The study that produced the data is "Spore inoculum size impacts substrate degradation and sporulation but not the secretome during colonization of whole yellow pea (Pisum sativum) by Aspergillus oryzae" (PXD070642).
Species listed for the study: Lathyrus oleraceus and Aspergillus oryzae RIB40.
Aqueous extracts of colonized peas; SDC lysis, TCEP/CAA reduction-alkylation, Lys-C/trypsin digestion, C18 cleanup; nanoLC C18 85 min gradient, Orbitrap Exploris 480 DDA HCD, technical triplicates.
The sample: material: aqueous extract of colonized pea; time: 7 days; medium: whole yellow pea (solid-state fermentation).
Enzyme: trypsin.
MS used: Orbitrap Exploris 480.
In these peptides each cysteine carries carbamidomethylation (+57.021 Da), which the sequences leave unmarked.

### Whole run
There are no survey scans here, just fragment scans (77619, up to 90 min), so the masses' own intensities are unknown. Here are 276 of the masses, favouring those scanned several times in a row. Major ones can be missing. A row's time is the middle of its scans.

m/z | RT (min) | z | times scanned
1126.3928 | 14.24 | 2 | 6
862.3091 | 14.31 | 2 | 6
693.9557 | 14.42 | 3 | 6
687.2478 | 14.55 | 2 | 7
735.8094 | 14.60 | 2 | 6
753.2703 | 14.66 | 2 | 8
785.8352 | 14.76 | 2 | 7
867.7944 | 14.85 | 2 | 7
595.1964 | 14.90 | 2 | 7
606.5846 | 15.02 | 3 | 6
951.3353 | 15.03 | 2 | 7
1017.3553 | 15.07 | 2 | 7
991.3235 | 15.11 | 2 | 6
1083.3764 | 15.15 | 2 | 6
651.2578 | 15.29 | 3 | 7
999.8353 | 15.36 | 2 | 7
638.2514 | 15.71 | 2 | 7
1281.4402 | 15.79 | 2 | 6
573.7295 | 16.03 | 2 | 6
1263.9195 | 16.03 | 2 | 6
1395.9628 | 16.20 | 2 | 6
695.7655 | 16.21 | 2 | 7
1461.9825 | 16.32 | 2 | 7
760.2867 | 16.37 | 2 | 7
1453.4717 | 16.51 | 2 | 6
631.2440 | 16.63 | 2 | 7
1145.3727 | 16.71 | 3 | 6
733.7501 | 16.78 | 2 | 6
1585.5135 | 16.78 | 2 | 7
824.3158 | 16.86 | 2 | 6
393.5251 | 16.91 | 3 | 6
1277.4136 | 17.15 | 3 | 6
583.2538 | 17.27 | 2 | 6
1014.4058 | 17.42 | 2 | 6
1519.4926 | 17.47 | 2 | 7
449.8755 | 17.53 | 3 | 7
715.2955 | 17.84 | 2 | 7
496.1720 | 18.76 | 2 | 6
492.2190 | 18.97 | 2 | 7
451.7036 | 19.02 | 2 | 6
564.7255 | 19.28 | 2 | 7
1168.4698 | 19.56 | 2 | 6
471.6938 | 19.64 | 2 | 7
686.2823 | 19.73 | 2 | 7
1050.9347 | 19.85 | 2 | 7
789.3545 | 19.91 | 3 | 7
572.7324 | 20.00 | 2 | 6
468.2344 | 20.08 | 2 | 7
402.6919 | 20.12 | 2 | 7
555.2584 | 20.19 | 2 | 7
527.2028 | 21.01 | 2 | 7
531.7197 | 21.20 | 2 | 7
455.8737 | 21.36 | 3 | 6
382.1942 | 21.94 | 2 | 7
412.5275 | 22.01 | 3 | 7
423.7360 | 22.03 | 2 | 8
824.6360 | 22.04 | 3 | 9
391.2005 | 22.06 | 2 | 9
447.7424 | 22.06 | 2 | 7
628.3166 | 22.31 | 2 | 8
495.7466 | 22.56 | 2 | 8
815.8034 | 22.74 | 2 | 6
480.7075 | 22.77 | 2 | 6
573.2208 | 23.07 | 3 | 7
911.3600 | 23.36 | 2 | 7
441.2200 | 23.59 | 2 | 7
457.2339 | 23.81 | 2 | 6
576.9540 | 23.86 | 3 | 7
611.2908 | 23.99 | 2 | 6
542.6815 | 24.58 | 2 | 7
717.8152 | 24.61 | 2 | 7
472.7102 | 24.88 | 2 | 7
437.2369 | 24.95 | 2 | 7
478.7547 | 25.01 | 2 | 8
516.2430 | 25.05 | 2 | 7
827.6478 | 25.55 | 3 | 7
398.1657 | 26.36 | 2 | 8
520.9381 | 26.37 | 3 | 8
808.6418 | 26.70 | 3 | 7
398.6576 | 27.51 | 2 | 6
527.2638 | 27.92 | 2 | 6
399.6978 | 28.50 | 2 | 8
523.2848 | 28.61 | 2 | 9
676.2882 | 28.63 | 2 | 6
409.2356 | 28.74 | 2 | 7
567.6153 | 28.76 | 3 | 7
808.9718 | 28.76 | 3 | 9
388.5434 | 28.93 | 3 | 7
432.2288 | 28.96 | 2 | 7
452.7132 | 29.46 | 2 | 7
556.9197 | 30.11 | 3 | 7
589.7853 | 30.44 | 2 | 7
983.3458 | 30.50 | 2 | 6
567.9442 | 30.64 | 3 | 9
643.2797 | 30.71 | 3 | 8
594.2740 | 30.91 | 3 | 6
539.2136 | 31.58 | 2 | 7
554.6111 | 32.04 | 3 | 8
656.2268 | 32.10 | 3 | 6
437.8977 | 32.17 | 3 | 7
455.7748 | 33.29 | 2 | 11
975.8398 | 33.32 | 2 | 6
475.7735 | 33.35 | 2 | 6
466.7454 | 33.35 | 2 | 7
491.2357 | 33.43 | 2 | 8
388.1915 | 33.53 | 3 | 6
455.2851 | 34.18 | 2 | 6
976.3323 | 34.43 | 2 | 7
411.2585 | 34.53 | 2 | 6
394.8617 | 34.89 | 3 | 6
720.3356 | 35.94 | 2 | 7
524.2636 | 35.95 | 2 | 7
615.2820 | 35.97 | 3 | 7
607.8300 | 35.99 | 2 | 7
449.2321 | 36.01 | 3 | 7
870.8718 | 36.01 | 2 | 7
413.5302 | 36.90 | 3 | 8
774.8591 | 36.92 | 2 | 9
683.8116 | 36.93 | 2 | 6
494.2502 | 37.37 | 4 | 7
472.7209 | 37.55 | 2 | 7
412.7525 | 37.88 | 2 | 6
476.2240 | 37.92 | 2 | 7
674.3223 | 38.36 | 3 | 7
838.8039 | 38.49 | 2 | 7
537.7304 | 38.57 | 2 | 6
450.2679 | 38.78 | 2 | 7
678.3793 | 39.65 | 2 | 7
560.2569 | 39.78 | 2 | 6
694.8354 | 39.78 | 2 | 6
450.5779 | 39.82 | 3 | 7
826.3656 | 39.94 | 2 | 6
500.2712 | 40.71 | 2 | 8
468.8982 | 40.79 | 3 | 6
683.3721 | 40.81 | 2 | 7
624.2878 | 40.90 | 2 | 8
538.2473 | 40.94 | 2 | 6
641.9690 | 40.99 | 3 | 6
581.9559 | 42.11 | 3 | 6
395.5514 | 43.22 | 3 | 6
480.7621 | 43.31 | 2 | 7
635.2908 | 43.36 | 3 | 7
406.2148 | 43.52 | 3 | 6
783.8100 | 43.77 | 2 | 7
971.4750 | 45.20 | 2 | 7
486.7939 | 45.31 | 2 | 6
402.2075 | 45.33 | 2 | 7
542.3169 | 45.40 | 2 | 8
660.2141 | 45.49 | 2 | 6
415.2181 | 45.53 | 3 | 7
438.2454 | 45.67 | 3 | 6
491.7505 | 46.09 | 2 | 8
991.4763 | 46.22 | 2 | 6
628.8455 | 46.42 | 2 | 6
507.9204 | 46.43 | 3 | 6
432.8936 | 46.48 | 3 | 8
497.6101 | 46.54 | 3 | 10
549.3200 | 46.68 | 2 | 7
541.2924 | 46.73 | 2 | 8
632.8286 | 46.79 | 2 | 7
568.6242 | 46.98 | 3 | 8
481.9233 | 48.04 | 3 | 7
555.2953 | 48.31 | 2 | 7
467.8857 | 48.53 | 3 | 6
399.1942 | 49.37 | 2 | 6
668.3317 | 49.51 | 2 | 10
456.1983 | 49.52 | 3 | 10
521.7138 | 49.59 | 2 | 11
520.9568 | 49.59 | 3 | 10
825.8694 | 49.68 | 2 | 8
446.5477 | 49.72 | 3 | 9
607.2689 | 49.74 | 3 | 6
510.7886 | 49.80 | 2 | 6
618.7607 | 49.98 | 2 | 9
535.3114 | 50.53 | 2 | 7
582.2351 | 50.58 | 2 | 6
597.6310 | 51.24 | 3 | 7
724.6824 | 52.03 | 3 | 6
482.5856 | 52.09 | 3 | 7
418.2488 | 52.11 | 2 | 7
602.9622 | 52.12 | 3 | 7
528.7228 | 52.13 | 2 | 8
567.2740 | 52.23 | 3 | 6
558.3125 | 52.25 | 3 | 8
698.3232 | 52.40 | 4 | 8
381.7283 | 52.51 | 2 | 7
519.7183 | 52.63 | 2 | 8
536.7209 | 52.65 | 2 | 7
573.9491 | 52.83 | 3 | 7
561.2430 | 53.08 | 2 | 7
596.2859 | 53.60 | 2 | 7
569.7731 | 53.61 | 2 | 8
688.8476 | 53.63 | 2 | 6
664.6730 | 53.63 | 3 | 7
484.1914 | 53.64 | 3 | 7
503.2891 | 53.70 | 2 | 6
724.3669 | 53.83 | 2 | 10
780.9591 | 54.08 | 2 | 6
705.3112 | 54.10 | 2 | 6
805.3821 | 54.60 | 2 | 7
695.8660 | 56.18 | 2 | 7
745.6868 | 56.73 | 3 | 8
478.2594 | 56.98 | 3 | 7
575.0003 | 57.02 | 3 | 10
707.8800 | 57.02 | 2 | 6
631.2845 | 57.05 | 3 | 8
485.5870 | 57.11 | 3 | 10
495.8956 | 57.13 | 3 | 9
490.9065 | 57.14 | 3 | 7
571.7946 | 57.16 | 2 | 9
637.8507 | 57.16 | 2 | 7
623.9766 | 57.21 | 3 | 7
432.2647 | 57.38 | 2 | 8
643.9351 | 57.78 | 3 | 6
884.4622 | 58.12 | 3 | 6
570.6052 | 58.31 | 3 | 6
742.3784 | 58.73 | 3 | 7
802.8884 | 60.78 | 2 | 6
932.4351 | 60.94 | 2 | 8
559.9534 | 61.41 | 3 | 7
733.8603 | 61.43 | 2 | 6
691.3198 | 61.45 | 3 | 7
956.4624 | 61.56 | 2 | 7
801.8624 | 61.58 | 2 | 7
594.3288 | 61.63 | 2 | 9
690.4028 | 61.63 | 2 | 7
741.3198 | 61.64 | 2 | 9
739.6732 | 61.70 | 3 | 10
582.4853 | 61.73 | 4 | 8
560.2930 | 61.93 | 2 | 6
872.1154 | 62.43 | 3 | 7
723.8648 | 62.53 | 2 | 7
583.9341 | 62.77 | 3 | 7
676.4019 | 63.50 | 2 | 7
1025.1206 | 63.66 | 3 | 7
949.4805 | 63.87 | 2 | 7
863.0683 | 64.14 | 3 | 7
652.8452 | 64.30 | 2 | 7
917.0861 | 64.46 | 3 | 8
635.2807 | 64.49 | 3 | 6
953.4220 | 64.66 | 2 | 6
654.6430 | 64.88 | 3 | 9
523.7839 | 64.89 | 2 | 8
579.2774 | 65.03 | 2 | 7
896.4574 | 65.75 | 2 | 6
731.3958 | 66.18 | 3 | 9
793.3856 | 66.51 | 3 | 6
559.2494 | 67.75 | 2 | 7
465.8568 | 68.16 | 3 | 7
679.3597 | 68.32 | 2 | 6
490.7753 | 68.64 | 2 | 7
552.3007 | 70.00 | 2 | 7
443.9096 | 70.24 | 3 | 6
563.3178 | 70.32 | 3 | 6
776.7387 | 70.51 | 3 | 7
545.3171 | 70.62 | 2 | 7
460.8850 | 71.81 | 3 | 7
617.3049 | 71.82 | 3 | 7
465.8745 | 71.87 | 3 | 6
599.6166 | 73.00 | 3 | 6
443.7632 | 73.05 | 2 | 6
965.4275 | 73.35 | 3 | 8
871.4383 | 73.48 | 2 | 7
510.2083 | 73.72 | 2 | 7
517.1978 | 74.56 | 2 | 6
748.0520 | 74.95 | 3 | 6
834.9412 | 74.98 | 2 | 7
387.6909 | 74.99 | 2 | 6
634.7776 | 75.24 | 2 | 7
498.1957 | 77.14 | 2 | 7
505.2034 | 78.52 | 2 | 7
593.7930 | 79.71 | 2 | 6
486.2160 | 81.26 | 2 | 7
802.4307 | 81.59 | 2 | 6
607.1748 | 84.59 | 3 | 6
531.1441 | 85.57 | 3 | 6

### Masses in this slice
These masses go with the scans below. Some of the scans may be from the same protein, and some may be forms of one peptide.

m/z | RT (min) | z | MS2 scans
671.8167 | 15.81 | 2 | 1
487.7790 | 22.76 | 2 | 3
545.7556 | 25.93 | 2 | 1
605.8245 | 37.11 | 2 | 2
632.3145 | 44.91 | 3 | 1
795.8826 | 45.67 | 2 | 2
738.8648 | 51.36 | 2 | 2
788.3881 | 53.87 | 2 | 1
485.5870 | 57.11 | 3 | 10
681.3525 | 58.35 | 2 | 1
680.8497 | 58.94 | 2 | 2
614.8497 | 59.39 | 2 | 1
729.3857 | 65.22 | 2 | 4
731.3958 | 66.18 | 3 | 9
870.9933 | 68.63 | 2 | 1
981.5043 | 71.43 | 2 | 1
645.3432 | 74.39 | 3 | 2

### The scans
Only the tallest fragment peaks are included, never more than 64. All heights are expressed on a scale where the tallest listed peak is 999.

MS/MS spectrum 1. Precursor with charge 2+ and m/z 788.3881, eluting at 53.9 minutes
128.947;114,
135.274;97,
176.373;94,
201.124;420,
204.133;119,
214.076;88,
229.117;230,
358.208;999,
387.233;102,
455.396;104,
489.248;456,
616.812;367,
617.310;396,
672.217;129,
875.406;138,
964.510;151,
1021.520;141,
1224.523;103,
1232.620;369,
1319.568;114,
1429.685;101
Peak identities:
| m/z | ion |
|---|---|
| 201.124 | a2+ |
| 204.133 | y2+ |
| 229.117 | b2+ |
| 358.208 | y4+ |
| 489.248 | y5+ |
| 616.812 | y12++ |
| 617.310 | y12++ 13C |
| 964.510 | y9+ |
| 1021.520 | y10+ |
| 1232.620 | y12+ |
Likeliest peptide: DLNPNGSQFIMPGGK with an M+1 precursor (high)
Protein: DNA, SC020 (AO090020000640, Q2U3S3)

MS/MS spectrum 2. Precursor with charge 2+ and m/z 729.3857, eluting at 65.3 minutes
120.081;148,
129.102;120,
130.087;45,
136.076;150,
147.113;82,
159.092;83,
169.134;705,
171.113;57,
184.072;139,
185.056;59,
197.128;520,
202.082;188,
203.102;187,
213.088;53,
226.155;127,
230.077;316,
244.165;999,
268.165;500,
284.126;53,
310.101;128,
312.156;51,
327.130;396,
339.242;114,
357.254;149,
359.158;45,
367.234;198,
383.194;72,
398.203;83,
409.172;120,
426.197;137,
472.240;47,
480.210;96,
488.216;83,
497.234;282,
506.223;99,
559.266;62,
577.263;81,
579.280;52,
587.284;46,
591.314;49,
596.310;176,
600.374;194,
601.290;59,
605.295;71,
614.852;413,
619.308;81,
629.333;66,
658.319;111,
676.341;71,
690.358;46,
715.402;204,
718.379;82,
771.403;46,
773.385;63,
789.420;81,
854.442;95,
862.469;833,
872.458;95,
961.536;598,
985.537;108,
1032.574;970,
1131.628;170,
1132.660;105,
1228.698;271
Peak identities:
| m/z | ion |
|---|---|
| 120.081 | F immonium |
| 129.102 | y1-H2O+ |
| 130.087 | y1-NH3+ |
| 147.113 | y1+ |
| 169.134 | int(PV-CO) |
| 171.113 | int(VA) |
| 197.128 | int(PV) |
| 202.082 | a2+ |
| 213.088 | int(DP) |
| 226.155 | y2-H2O+ |
| 230.077 | b2+ |
| 244.165 | y2+ |
| 268.165 | int(PVA) |
| 310.101 | b3-NH3+ |
| 312.156 | int(DPV) |
| 327.130 | b3+ |
| 339.242 | y3-H2O+ |
| 357.254 | y3+ |
| 359.158 | int(DGSV) |
| 367.234 | int(PVAV) |
| 383.194 | int(DPVA) |
| 398.203 | a4+ |
| 409.172 | b4-NH3+ |
| 426.197 | b4+ |
| 480.210 | b5-NH3+ |
| 497.234 | b5+ |
| 579.280 | b6-NH3+ |
| 596.310 | b6+ |
| 600.374 | y6+ |
| 614.852 | y12++ |
| 629.333 | int(PVAVFD) |
| 715.402 | y7+ |
| 862.469 | y8+ |
| 961.536 | y9+ |
| 1032.574 | y10+ |
| 1131.628 | y11+ |
| 1228.698 | y12+ |
Likeliest peptide: NDPVAVFDGSVIPK (high)
Protein: DNA, SC020 (AO090020000640, Q2U3S3)

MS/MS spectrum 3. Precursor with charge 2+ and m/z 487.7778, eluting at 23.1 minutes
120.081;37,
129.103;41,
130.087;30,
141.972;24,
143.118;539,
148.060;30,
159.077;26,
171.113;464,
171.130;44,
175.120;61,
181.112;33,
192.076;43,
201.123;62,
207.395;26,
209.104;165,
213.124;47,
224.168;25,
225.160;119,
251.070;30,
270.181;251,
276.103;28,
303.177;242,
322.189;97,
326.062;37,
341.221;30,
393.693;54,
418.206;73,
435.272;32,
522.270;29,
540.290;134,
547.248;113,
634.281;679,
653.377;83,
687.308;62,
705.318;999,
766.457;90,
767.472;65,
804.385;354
Peak identities:
| m/z | ion |
|---|---|
| 175.120 | y1+ |
| 181.112 | a2+ |
| 209.104 | b2+ |
| 322.189 | b3+ |
| 435.272 | b4+ |
| 540.290 | y5+ |
| 653.377 | y6+ |
| 766.457 | y7+ |
Likeliest peptide: AHILPPNGR (fairly high)
Protein: DNA, SC020 (AO090020000640, Q2U3S3)

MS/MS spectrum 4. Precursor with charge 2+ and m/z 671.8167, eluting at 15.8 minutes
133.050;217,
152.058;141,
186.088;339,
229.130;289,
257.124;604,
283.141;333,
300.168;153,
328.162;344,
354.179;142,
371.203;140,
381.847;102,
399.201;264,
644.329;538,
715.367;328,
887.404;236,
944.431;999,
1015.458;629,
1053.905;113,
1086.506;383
Peak identities:
| m/z | ion |
|---|---|
| 186.088 | b3+ |
| 229.130 | a4+ |
| 257.124 | b4+ |
| 300.168 | a5+ |
| 328.162 | b5+ |
| 371.203 | a6+ |
| 399.201 | b6+ |
| 644.329 | y6+ |
| 715.367 | y7+ |
| 887.404 | y9+ |
| 944.431 | y10+ |
| 1015.458 | y11+ |
| 1086.506 | y12+ |
Likeliest peptide: AGGAAAGGDAPAAEEK (fairly high)
Protein: DNA, SC011 (AO090011000626, Q2U017)

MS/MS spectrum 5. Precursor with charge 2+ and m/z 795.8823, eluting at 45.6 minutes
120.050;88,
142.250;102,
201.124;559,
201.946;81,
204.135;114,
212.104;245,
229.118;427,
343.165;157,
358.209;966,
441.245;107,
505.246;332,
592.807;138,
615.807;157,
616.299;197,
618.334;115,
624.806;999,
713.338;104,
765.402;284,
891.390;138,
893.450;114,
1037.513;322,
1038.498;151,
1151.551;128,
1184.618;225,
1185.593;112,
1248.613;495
Peak identities:
| m/z | ion |
|---|---|
| 201.124 | a2+ |
| 204.135 | y2+ |
| 212.104 | int(NP) |
| 229.118 | b2+ |
| 343.165 | b3+ |
| 358.209 | y4+ |
| 441.245 | y5-CH4SO+ |
| 505.246 | y5+ |
| 592.807 | y12-CH4SO++ |
| 615.807 | y12-H2O++ |
| 616.299 | y12-NH3++ |
| 618.334 | y6+ |
| 624.806 | y12++ |
| 765.402 | y7+ |
| 893.450 | y8+ |
| 1037.513 | y10+ |
| 1151.551 | y11+ |
| 1248.613 | y12+ |
Likeliest peptide: DLNPNGSQFIM(ox)PGGK (high)
Protein: DNA, SC020 (AO090020000640, Q2U3S3)

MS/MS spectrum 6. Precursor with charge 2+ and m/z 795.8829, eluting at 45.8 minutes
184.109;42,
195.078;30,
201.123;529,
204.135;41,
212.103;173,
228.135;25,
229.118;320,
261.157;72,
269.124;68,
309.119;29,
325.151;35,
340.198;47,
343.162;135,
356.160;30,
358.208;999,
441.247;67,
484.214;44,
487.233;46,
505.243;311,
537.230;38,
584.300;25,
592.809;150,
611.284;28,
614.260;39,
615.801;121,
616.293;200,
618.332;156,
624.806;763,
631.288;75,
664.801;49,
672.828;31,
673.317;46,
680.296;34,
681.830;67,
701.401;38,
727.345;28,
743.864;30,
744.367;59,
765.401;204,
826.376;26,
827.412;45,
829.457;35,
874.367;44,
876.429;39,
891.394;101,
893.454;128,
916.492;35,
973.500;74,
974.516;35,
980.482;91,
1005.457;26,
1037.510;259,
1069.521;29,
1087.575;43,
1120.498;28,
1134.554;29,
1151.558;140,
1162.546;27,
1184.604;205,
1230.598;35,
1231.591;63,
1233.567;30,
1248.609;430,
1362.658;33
The same precursor as scan 5 and at about the same time. The peaks in common include scan 5's y5+, y6+, y7+, y8+, y10+, y11+, y12+ and y12++.
Peak identities:
| m/z | ion |
|---|---|
| 184.109 | int(NP-CO) |
| 201.123 | a2+ |
| 204.135 | y2+ |
| 212.103 | int(NP) |
| 228.135 | int(LN) |
| 229.118 | b2+ |
| 261.157 | y3+ |
| 269.124 | int(PNG) |
| 325.151 | b3-H2O+ |
| 340.198 | y4-H2O+ |
| 343.162 | b3+ |
| 356.160 | int(PNGS) |
| 358.208 | y4+ |
| 441.247 | y5-CH4SO+ |
| 484.214 | int(PNGSQ) |
| 505.243 | y5+ |
| 537.230 | b5-NH3+ |
| 592.809 | y12-CH4SO++ |
| 611.284 | b6+ |
| 615.801 | y12-H2O++ |
| 616.293 | y12-NH3++ |
| 618.332 | y6+ |
| 624.806 | y12++ |
| 631.288 | int(PNGSQF) |
| 672.828 | y13-H2O++ |
| 673.317 | y13-NH3++ |
| 680.296 | b7-H2O+ |
| 681.830 | y13++ |
| 701.401 | y7-CH4SO+ |
| 765.401 | y7+ |
| 826.376 | b8+ |
| 829.457 | y8-CH4SO+ |
| 876.429 | y8-NH3+ |
| 893.454 | y8+ |
| 916.492 | y9-CH4SO+ |
| 980.482 | y9+ |
| 1037.510 | y10+ |
| 1151.558 | y11+ |
| 1184.604 | y12-CH4SO+ |
| 1230.598 | y12-H2O+ |
| 1231.591 | y12-NH3+ |
| 1233.567 | b11+ |
| 1248.609 | y12+ |
| 1362.658 | y13+ |
Likeliest peptide: DLNPNGSQFIM(ox)PGGK (high)
Protein: DNA, SC020 (AO090020000640, Q2U3S3)

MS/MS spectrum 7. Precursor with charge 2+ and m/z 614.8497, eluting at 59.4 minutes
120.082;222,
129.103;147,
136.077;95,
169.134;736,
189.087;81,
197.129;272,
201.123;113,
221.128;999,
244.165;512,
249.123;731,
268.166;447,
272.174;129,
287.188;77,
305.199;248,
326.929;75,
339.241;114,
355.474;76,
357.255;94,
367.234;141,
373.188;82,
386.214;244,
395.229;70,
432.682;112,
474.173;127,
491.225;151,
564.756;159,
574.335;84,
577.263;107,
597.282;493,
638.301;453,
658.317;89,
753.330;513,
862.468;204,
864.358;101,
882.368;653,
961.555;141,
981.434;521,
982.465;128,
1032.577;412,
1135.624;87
Compared with scan 2, this peptide measures about 229.07 Da lighter. Recurring here: scan 2's y2+, y3+, y8+ and y10+. Shifted by that mass: that scan's b4+ to 197.129 (b2+ here), b5+ to 268.166 (b3+ here), b6+ to 367.234 (b4+ here).
Peak identities:
| m/z | ion |
|---|---|
| 120.082 | F immonium |
| 129.103 | y1-H2O+ |
| 169.134 | a2+ |
| 197.129 | b2+ |
| 244.165 | y2+ |
| 268.166 | b3+ |
| 339.241 | y3-H2O+ |
| 357.255 | y3+ |
| 367.234 | b4+ |
| 862.468 | y8+ |
| 1032.577 | y10+ |
Likeliest peptide: PVAVFDGSVIPK (fairly high)
Protein: DNA, SC020 (AO090020000640, Q2U3S3)

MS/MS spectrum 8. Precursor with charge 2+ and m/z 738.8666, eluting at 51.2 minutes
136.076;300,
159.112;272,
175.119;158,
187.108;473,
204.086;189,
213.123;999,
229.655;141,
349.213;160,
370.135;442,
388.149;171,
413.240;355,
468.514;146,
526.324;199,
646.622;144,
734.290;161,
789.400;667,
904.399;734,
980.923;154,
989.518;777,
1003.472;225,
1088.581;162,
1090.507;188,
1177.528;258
Peak identities:
| m/z | ion |
|---|---|
| 159.112 | a2+ |
| 175.119 | y1+ |
| 187.108 | b2+ |
| 734.290 | y6+ |
| 904.399 | y8+ |
| 1003.472 | y9+ |
| 1090.507 | y10+ |
| 1177.528 | y11+ |
Likeliest peptide: SVLSSVGIDADEER (fairly high)
Protein: DNA, SC011 (AO090011000626, Q2U017)

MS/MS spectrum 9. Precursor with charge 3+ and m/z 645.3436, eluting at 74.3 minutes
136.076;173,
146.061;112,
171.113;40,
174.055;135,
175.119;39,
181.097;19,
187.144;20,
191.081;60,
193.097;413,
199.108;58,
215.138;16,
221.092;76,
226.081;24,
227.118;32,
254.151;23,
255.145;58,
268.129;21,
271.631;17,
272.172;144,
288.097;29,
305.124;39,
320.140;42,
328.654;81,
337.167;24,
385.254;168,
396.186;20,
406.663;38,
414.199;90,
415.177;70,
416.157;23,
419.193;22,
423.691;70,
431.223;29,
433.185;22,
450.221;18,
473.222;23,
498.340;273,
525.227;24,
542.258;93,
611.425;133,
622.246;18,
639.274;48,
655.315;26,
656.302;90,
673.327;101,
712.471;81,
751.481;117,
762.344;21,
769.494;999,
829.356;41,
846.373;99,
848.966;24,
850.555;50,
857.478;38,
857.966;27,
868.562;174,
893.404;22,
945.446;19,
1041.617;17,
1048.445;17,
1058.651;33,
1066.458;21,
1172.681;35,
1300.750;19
Peak identities:
| m/z | ion |
|---|---|
| 136.076 | Y immonium |
| 171.113 | int(PT-CO) |
| 175.119 | y1+ |
| 181.097 | int(PT-H2O) |
| 187.144 | int(TL-CO) |
| 193.097 | a2+ |
| 199.108 | int(PT) |
| 215.138 | int(TL) |
| 221.092 | b2+ |
| 255.145 | y2-NH3+ |
| 272.172 | y2+ |
| 305.124 | int(NW(kyn)) |
| 385.254 | y3+ |
| 414.199 | int(PTSQ) |
| 419.193 | b4+ |
| 433.185 | int(QNW(kyn)) |
| 498.340 | y4+ |
| 542.258 | int(PTSQQ) |
| 611.425 | y5+ |
| 656.302 | int(PTSQQN) |
| 712.471 | y6+ |
| 751.481 | y7-H2O+ |
| 762.344 | b7+ |
| 769.494 | y7+ |
| 850.555 | y8-H2O+ |
| 868.562 | y8+ |
| 1041.617 | y9-NH3+ |
| 1048.445 | b9-H2O+ |
| 1066.458 | b9+ |
| 1172.681 | y10+ |
| 1300.750 | y11+ |
Likeliest peptide: GYPTSQQNW(kyn)VGTLLLPR (fairly high)
Protein: DNA, SC020 (AO090020000640, Q2U3S3)

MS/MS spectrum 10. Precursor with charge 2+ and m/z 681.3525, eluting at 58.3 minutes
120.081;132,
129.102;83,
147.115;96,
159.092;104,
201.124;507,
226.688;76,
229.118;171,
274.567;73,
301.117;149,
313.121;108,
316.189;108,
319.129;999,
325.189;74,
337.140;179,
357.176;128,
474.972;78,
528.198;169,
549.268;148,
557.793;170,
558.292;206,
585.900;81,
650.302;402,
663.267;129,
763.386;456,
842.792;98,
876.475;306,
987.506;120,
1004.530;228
Peak identities:
| m/z | ion |
|---|---|
| 129.102 | y1-H2O+ |
| 147.115 | y1+ |
| 201.124 | a2+ |
| 229.118 | b2+ |
| 357.176 | b3+ |
| 557.793 | y10-H2O++ |
| 558.292 | y10-NH3++ |
| 650.302 | y6+ |
| 763.386 | y7+ |
| 876.475 | y8+ |
| 987.506 | y9-NH3+ |
| 1004.530 | y9+ |
Likeliest peptide: DLQQLITEGSEK with an M+1 precursor (high)
Protein: DNA, SC011 (AO090011000626, Q2U017)

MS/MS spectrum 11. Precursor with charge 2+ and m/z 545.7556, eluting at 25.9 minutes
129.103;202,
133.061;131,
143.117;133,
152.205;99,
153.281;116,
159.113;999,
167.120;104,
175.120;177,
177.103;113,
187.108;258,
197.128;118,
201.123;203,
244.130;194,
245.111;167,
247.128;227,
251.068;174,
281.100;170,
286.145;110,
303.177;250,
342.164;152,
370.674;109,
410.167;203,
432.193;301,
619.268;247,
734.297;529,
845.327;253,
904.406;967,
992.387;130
Compared with scan 8, the neutral mass is about 386.22 Da lighter. Recurring here: that scan's b2+, y1+, y6+ and y8+.
Peak identities:
| m/z | ion |
|---|---|
| 159.113 | a2+ |
| 175.120 | y1+ |
| 187.108 | b2+ |
| 244.130 | b3+ |
| 619.268 | y5+ |
| 734.297 | y6+ |
| 904.406 | y8+ |
Likeliest peptide: SVGIDADEER (high)
Protein: DNA, SC011 (AO090011000626, Q2U017)

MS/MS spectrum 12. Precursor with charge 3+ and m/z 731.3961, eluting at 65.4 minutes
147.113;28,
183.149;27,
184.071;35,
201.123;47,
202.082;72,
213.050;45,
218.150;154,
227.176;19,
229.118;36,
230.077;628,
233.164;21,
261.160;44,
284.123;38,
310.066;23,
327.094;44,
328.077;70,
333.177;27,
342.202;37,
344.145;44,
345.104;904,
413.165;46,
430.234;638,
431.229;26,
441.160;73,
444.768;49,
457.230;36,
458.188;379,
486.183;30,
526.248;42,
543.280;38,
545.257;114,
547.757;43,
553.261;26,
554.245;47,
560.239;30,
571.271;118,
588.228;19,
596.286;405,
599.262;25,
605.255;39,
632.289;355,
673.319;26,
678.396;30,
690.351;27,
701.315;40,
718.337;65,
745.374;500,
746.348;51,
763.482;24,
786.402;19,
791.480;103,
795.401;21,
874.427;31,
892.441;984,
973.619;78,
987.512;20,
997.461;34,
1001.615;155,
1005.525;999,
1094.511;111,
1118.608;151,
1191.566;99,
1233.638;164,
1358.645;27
Peak identities:
| m/z | ion |
|---|---|
| 201.123 | a2+ |
| 229.118 | b2+ |
| 444.768 | b8++ |
| 547.757 | y10++ |
| 596.286 | y11++ |
| 678.396 | b6+ |
| 690.351 | y6-H2O+ |
| 763.482 | a7+ |
| 791.480 | b7+ |
| 795.401 | y7+ |
| 973.619 | a9+ |
| 997.461 | y9+ |
| 1001.615 | b9+ |
| 1094.511 | y10+ |
| 1191.566 | y11+ |
Likeliest peptide: LDRPPVIPLPPSDSDVTAFR (fairly high)
Protein: DNA, SC020 (AO090020000640, Q2U3S3)
Probable second peptide in the scan: NDDILFLSDPDAK/2 at m/z 731.85, with y1+ 147.113, y2+ 218.150, b2+ 230.077, y3+ 333.177, b3+ 345.104, b4+ 458.188, y5+ 545.257, b5+ 571.271, y6+ 632.289, b6+ 718.337, y7+ 745.374, y8+ 892.441, y9+ 1005.525, y10+ 1118.608, y11+ 1233.638

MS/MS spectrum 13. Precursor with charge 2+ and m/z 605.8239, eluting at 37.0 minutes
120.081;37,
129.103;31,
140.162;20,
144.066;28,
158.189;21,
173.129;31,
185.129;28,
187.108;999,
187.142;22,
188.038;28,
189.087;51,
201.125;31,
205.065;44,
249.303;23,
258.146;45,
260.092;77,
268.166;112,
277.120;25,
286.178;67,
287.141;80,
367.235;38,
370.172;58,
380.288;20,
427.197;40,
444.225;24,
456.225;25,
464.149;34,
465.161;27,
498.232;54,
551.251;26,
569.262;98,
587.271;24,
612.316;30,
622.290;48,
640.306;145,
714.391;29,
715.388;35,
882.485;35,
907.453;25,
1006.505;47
Peak identities:
| m/z | ion |
|---|---|
| 173.129 | int(TV-CO) |
| 185.129 | b2+ |
| 187.108 | y2+ |
| 201.125 | int(TV) |
| 258.146 | y3+ |
| 268.166 | b3-H2O+ |
| 286.178 | b3+ |
| 367.235 | b4-H2O+ |
| 370.172 | int(PSGGA) |
| 427.197 | int(PSGGAG) |
Likeliest peptide: LATVPSGGAGAAAPA (medium)
Protein: DNA, SC011 (AO090011000626, Q2U017), if the peptide is right

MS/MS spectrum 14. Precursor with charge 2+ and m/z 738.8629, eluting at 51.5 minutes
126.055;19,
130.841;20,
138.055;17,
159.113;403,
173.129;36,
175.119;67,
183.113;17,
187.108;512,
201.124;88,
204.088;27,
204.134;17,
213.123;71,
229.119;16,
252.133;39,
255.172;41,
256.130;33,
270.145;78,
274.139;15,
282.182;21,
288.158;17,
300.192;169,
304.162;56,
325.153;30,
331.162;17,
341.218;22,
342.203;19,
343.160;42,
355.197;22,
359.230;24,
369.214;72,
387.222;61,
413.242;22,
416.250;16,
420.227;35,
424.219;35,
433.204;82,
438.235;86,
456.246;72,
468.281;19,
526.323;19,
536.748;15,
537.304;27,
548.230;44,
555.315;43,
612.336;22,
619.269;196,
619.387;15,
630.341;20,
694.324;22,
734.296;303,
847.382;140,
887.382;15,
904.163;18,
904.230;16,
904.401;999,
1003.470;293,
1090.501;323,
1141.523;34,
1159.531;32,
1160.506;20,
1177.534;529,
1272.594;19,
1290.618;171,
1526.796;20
The same precursor as scan 8 and at about the same time. The peaks in common include scan 8's b2+, y1+, y6+, y8+, y9+, y10+ and y11+.
Peak identities:
| m/z | ion |
|---|---|
| 159.113 | a2+ |
| 173.129 | int(LS-CO) |
| 175.119 | y1+ |
| 183.113 | int(LS-H2O) |
| 187.108 | b2+ |
| 201.124 | int(LS) |
| 229.119 | int(ID) |
| 256.130 | int(SSV-H2O) |
| 270.145 | int(LSS-H2O) |
| 274.139 | int(SSV) |
| 282.182 | b3-H2O+ |
| 288.158 | int(LSS) |
| 300.192 | b3+ |
| 304.162 | y2+ |
| 331.162 | int(SSVG) |
| 359.230 | a4+ |
| 369.214 | b4-H2O+ |
| 387.222 | b4+ |
| 433.204 | y3+ |
| 456.246 | b5-H2O+ |
| 536.748 | y10-H2O++ |
| 548.230 | y4+ |
| 555.315 | b6-H2O+ |
| 612.336 | b7-H2O+ |
| 619.269 | y5+ |
| 630.341 | b7+ |
| 734.296 | y6+ |
| 847.382 | y7+ |
| 887.382 | y8-NH3+ |
| 904.401 | y8+ |
| 1003.470 | y9+ |
| 1090.501 | y10+ |
| 1159.531 | y11-H2O+ |
| 1160.506 | y11-NH3+ |
| 1177.534 | y11+ |
| 1290.618 | y12+ |
Likeliest peptide: SVLSSVGIDADEER (high)
Protein: DNA, SC011 (AO090011000626, Q2U017)

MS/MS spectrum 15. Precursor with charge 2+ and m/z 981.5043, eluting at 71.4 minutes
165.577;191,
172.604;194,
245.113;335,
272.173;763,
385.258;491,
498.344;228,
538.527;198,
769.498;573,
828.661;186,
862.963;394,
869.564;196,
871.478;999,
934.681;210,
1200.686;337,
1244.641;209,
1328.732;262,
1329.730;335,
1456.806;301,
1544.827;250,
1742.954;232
Relative to scan 9, the neutral mass is about 27.99 Da heavier. Shared peaks include scan 9's y2+, y3+, y4+ and y7+. Shifted by that mass: scan 9's y10+ to 1200.686, y11+ to 1328.732.
Peak identities:
| m/z | ion |
|---|---|
| 272.173 | y2+ |
| 385.258 | y3+ |
| 498.344 | y4+ |
| 769.498 | y7+ |
| 862.963 | y15-NH3++ |
| 871.478 | y15++ |
| 1200.686 | y10+ |
| 1328.732 | y11+ |
| 1329.730 | y11+ 13C |
| 1456.806 | y12+ |
Likeliest peptide: GYPTSQQNW(diox)VGTLLLPR (fairly high)
Protein: DNA, SC020 (AO090020000640, Q2U3S3)

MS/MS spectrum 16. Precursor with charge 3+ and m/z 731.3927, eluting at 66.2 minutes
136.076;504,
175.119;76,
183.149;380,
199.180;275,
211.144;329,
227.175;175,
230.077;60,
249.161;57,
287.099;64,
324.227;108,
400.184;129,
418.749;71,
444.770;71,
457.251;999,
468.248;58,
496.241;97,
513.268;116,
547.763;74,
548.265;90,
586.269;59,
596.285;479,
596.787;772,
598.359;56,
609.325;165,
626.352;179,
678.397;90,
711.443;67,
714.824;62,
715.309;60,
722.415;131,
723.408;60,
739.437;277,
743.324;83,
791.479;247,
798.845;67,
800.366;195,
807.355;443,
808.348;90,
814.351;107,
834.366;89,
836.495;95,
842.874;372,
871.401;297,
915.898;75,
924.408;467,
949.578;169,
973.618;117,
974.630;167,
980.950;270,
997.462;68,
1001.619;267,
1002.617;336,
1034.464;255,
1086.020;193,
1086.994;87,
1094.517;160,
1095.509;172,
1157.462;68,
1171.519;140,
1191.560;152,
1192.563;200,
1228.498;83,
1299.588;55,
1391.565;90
The same precursor as scan 12. Shared peaks include scan 12's b7+, b8++, b9+, y9+, y10+, y10++, y11+ and y11++.
Peak identities:
| m/z | ion |
|---|---|
| 175.119 | y1+ |
| 444.770 | b8++ |
| 547.763 | y10++ |
| 548.265 | y10++ 13C |
| 596.285 | y11++ |
| 598.359 | b11++ |
| 678.397 | b6+ |
| 791.479 | b7+ |
| 973.618 | a9+ |
| 997.462 | y9+ |
| 1001.619 | b9+ |
| 1002.617 | b9+ 13C |
| 1094.517 | y10+ |
| 1191.560 | y11+ |
| 1192.563 | y11+ 13C |
Likeliest peptide: LDRPPVIPLPPSDSDVTAFR (fairly high)
Protein: DNA, SC020 (AO090020000640, Q2U3S3)

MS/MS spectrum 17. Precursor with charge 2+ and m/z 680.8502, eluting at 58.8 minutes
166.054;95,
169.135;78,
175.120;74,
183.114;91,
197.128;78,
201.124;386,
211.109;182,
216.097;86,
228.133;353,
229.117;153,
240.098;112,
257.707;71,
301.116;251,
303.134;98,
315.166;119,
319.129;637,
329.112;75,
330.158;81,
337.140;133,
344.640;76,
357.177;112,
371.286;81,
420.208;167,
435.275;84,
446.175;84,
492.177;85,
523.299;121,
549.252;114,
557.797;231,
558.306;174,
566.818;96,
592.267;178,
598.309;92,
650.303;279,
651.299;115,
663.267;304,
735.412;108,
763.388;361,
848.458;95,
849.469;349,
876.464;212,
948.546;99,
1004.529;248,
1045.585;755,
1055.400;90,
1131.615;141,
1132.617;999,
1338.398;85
Peak identities:
| m/z | ion |
|---|---|
| 201.124 | a2+ |
| 211.109 | b2-H2O+ |
| 229.117 | b2+ |
| 357.177 | b3+ |
| 420.208 | y4+ |
| 549.252 | y5+ |
| 557.797 | y10-H2O++ |
| 598.309 | b5+ |
| 650.303 | y6+ |
| 763.388 | y7+ |
| 876.464 | y8+ |
| 1004.529 | y9+ |
Likeliest peptide: DLQQLITEGSEK (high)
Protein: DNA, SC011 (AO090011000626, Q2U017)

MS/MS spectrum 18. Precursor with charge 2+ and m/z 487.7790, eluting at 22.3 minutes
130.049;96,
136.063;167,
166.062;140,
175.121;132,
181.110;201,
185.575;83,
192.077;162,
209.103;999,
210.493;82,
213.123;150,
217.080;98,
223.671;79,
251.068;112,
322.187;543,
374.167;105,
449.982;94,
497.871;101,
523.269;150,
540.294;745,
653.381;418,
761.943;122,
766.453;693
Same precursor as scan 3. Shared peaks include scan 3's b2+, b3+, y1+, y5+, y6+ and y7+.
Peak identities:
| m/z | ion |
|---|---|
| 175.121 | y1+ |
| 181.110 | a2+ |
| 209.103 | b2+ |
| 322.187 | b3+ |
| 523.269 | y5-NH3+ |
| 540.294 | y5+ |
| 653.381 | y6+ |
| 766.453 | y7+ |
Likeliest peptide: AHILPPNGR (high)
Protein: DNA, SC020 (AO090020000640, Q2U3S3)

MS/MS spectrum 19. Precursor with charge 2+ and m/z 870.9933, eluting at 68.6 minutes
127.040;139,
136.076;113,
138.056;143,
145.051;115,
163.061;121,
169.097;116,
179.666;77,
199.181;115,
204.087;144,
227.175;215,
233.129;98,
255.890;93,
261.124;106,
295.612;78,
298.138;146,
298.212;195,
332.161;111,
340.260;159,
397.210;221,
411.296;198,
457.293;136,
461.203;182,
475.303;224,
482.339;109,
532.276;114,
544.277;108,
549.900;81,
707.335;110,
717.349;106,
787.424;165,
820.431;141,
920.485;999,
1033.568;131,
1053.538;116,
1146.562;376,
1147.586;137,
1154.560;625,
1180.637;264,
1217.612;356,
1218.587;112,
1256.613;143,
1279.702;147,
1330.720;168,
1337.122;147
Peak identities:
| m/z | ion |
|---|---|
| 199.181 | a2+ |
| 227.175 | b2+ |
| 298.212 | int(LLA) |
| 340.260 | b3+ |
| 411.296 | b4+ |
| 787.424 | y7+ |
| 1146.562 | y11+ |
Likeliest peptide: LLLALAGNSTPSVEDIK (fairly high)
Protein: DNA, SC011 (AO090011000626, Q2U017)

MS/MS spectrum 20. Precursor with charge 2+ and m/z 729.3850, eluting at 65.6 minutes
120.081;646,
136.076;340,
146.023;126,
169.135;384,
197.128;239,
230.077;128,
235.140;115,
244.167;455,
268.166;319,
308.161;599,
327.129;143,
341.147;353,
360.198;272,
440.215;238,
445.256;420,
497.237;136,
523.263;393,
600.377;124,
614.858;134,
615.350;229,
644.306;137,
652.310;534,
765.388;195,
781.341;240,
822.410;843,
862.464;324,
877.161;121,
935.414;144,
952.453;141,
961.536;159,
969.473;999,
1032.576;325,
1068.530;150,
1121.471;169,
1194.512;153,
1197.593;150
The same precursor as scan 2 and at about the same time. The peaks in common include that scan's b3+, b5+, y2+, y6+, y8+, y9+, y10+ and y12++.
Peak identities:
| m/z | ion |
|---|---|
| 120.081 | F immonium |
| 230.077 | b2+ |
| 244.167 | y2+ |
| 268.166 | int(PVA) |
| 327.129 | b3+ |
| 497.237 | b5+ |
| 600.377 | y6+ |
| 614.858 | y12++ |
| 862.464 | y8+ |
| 961.536 | y9+ |
| 1032.576 | y10+ |
| 1197.593 | b12-NH3+ |
Likeliest peptide: NDPVAVFDGSVIPK (high)
Protein: DNA, SC020 (AO090020000640, Q2U3S3)

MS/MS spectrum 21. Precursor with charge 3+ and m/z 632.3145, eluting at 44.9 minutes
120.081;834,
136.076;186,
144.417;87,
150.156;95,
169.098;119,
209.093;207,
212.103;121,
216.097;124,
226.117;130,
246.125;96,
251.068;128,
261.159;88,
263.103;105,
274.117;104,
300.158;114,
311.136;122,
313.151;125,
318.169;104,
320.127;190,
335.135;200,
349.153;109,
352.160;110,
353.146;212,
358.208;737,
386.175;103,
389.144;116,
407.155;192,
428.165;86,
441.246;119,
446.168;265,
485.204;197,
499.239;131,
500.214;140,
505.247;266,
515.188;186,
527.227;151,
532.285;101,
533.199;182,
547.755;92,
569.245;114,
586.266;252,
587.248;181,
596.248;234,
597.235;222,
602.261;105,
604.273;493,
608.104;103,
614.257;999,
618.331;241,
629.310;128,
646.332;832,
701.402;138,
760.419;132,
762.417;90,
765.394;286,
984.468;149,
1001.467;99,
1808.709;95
Peak identities:
| m/z | ion |
|---|---|
| 120.081 | F immonium |
| 212.103 | int(PGG) |
| 261.159 | y3+ |
| 358.208 | y4+ |
| 441.246 | y5-CH4SO+ |
| 505.247 | y5+ |
| 532.285 | b4+ |
| 618.331 | y6+ |
| 629.310 | b5-NH3+ |
| 646.332 | b5+ |
| 701.402 | y7-CH4SO+ |
| 765.394 | y7+ |
| 984.468 | b9-NH3+ |
| 1001.467 | b9+ |
Likeliest peptide: FRDLNPNGSQFIM(ox)PGGK with an M+1 precursor (high)
Protein: DNA, SC020 (AO090020000640, Q2U3S3)

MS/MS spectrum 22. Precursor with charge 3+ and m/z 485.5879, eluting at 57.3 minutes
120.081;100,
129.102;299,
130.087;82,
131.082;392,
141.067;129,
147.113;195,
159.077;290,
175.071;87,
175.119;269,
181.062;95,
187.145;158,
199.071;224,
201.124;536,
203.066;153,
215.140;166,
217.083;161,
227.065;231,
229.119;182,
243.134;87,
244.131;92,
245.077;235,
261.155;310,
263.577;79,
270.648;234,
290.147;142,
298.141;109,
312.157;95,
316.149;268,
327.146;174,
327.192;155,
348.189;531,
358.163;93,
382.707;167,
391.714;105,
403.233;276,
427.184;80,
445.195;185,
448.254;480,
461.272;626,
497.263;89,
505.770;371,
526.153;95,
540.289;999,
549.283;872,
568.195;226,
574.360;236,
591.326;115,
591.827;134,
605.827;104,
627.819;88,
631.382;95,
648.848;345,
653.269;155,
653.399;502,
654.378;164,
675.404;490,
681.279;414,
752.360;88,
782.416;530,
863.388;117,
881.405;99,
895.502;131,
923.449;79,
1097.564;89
Peak identities: none made
Likeliest peptide: unassigned

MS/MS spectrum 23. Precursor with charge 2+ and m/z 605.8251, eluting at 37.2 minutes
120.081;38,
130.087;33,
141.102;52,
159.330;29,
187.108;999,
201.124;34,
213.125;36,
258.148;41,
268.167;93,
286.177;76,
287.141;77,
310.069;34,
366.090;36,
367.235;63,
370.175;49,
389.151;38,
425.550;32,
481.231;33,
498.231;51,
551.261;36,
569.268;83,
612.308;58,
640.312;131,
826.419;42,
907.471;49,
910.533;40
Peak identities:
| m/z | ion |
|---|---|
| 187.108 | y2+ |
| 201.124 | int(TV) |
| 258.148 | y3+ |
| 268.167 | b3-H2O+ |
| 286.177 | b3+ |
| 367.235 | b4-H2O+ |
| 826.419 | y11+ |
| 907.471 | y12-H2O+ |
Likeliest peptide: LATVPSGGAGAAAPA (medium)
Protein: DNA, SC011 (AO090011000626, Q2U017), if the peptide is right

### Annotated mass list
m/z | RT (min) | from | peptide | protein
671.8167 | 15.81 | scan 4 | AGGAAAGGDAPAAEEK | DNA, SC011 (Q2U017)
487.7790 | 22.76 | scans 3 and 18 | AHILPPNGR | DNA, SC020 (Q2U3S3)
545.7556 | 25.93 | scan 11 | SVGIDADEER | DNA, SC011 (Q2U017)
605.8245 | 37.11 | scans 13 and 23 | LATVPSGGAGAAAPA (uncertain) | DNA, SC011 (Q2U017), if the peptide is right
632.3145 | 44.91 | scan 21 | FRDLNPNGSQFIM(ox)PGGK with an M+1 precursor | DNA, SC020 (Q2U3S3)
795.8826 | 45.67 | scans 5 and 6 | DLNPNGSQFIM(ox)PGGK | DNA, SC020 (Q2U3S3)
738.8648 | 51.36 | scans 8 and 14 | SVLSSVGIDADEER | DNA, SC011 (Q2U017)
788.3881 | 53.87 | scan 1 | DLNPNGSQFIMPGGK with an M+1 precursor | DNA, SC020 (Q2U3S3)
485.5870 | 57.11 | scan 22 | unknown | -
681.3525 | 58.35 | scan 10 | DLQQLITEGSEK with an M+1 precursor | DNA, SC011 (Q2U017)
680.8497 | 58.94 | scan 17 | DLQQLITEGSEK | DNA, SC011 (Q2U017)
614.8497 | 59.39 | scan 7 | PVAVFDGSVIPK | DNA, SC020 (Q2U3S3)
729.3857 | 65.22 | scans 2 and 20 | NDPVAVFDGSVIPK | DNA, SC020 (Q2U3S3)
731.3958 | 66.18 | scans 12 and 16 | LDRPPVIPLPPSDSDVTAFR | DNA, SC020 (Q2U3S3)
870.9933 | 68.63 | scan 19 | LLLALAGNSTPSVEDIK | DNA, SC011 (Q2U017)
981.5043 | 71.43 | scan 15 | GYPTSQQNW(diox)VGTLLLPR | DNA, SC020 (Q2U3S3)
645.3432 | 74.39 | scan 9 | GYPTSQQNW(kyn)VGTLLLPR | DNA, SC020 (Q2U3S3)

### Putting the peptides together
- Scans 1, 2, 3, 5, 6, 7, 9, 12, 15, 16, 18, 20 and 21: 7 peptides of DNA, SC020 (AO090020000640, Q2U3S3). These scans cover residues 46-54, 92-122, 168-187 and 377-393 of its 593 residues.
- Scans 4, 8, 10, 11, 14, 17 and 19: 5 peptides of DNA, SC011 (AO090011000626, Q2U017). These scans cover residues 8-38, 50-61 and 77-92 of its 109 residues. Scans 13 and 23 may belong here too.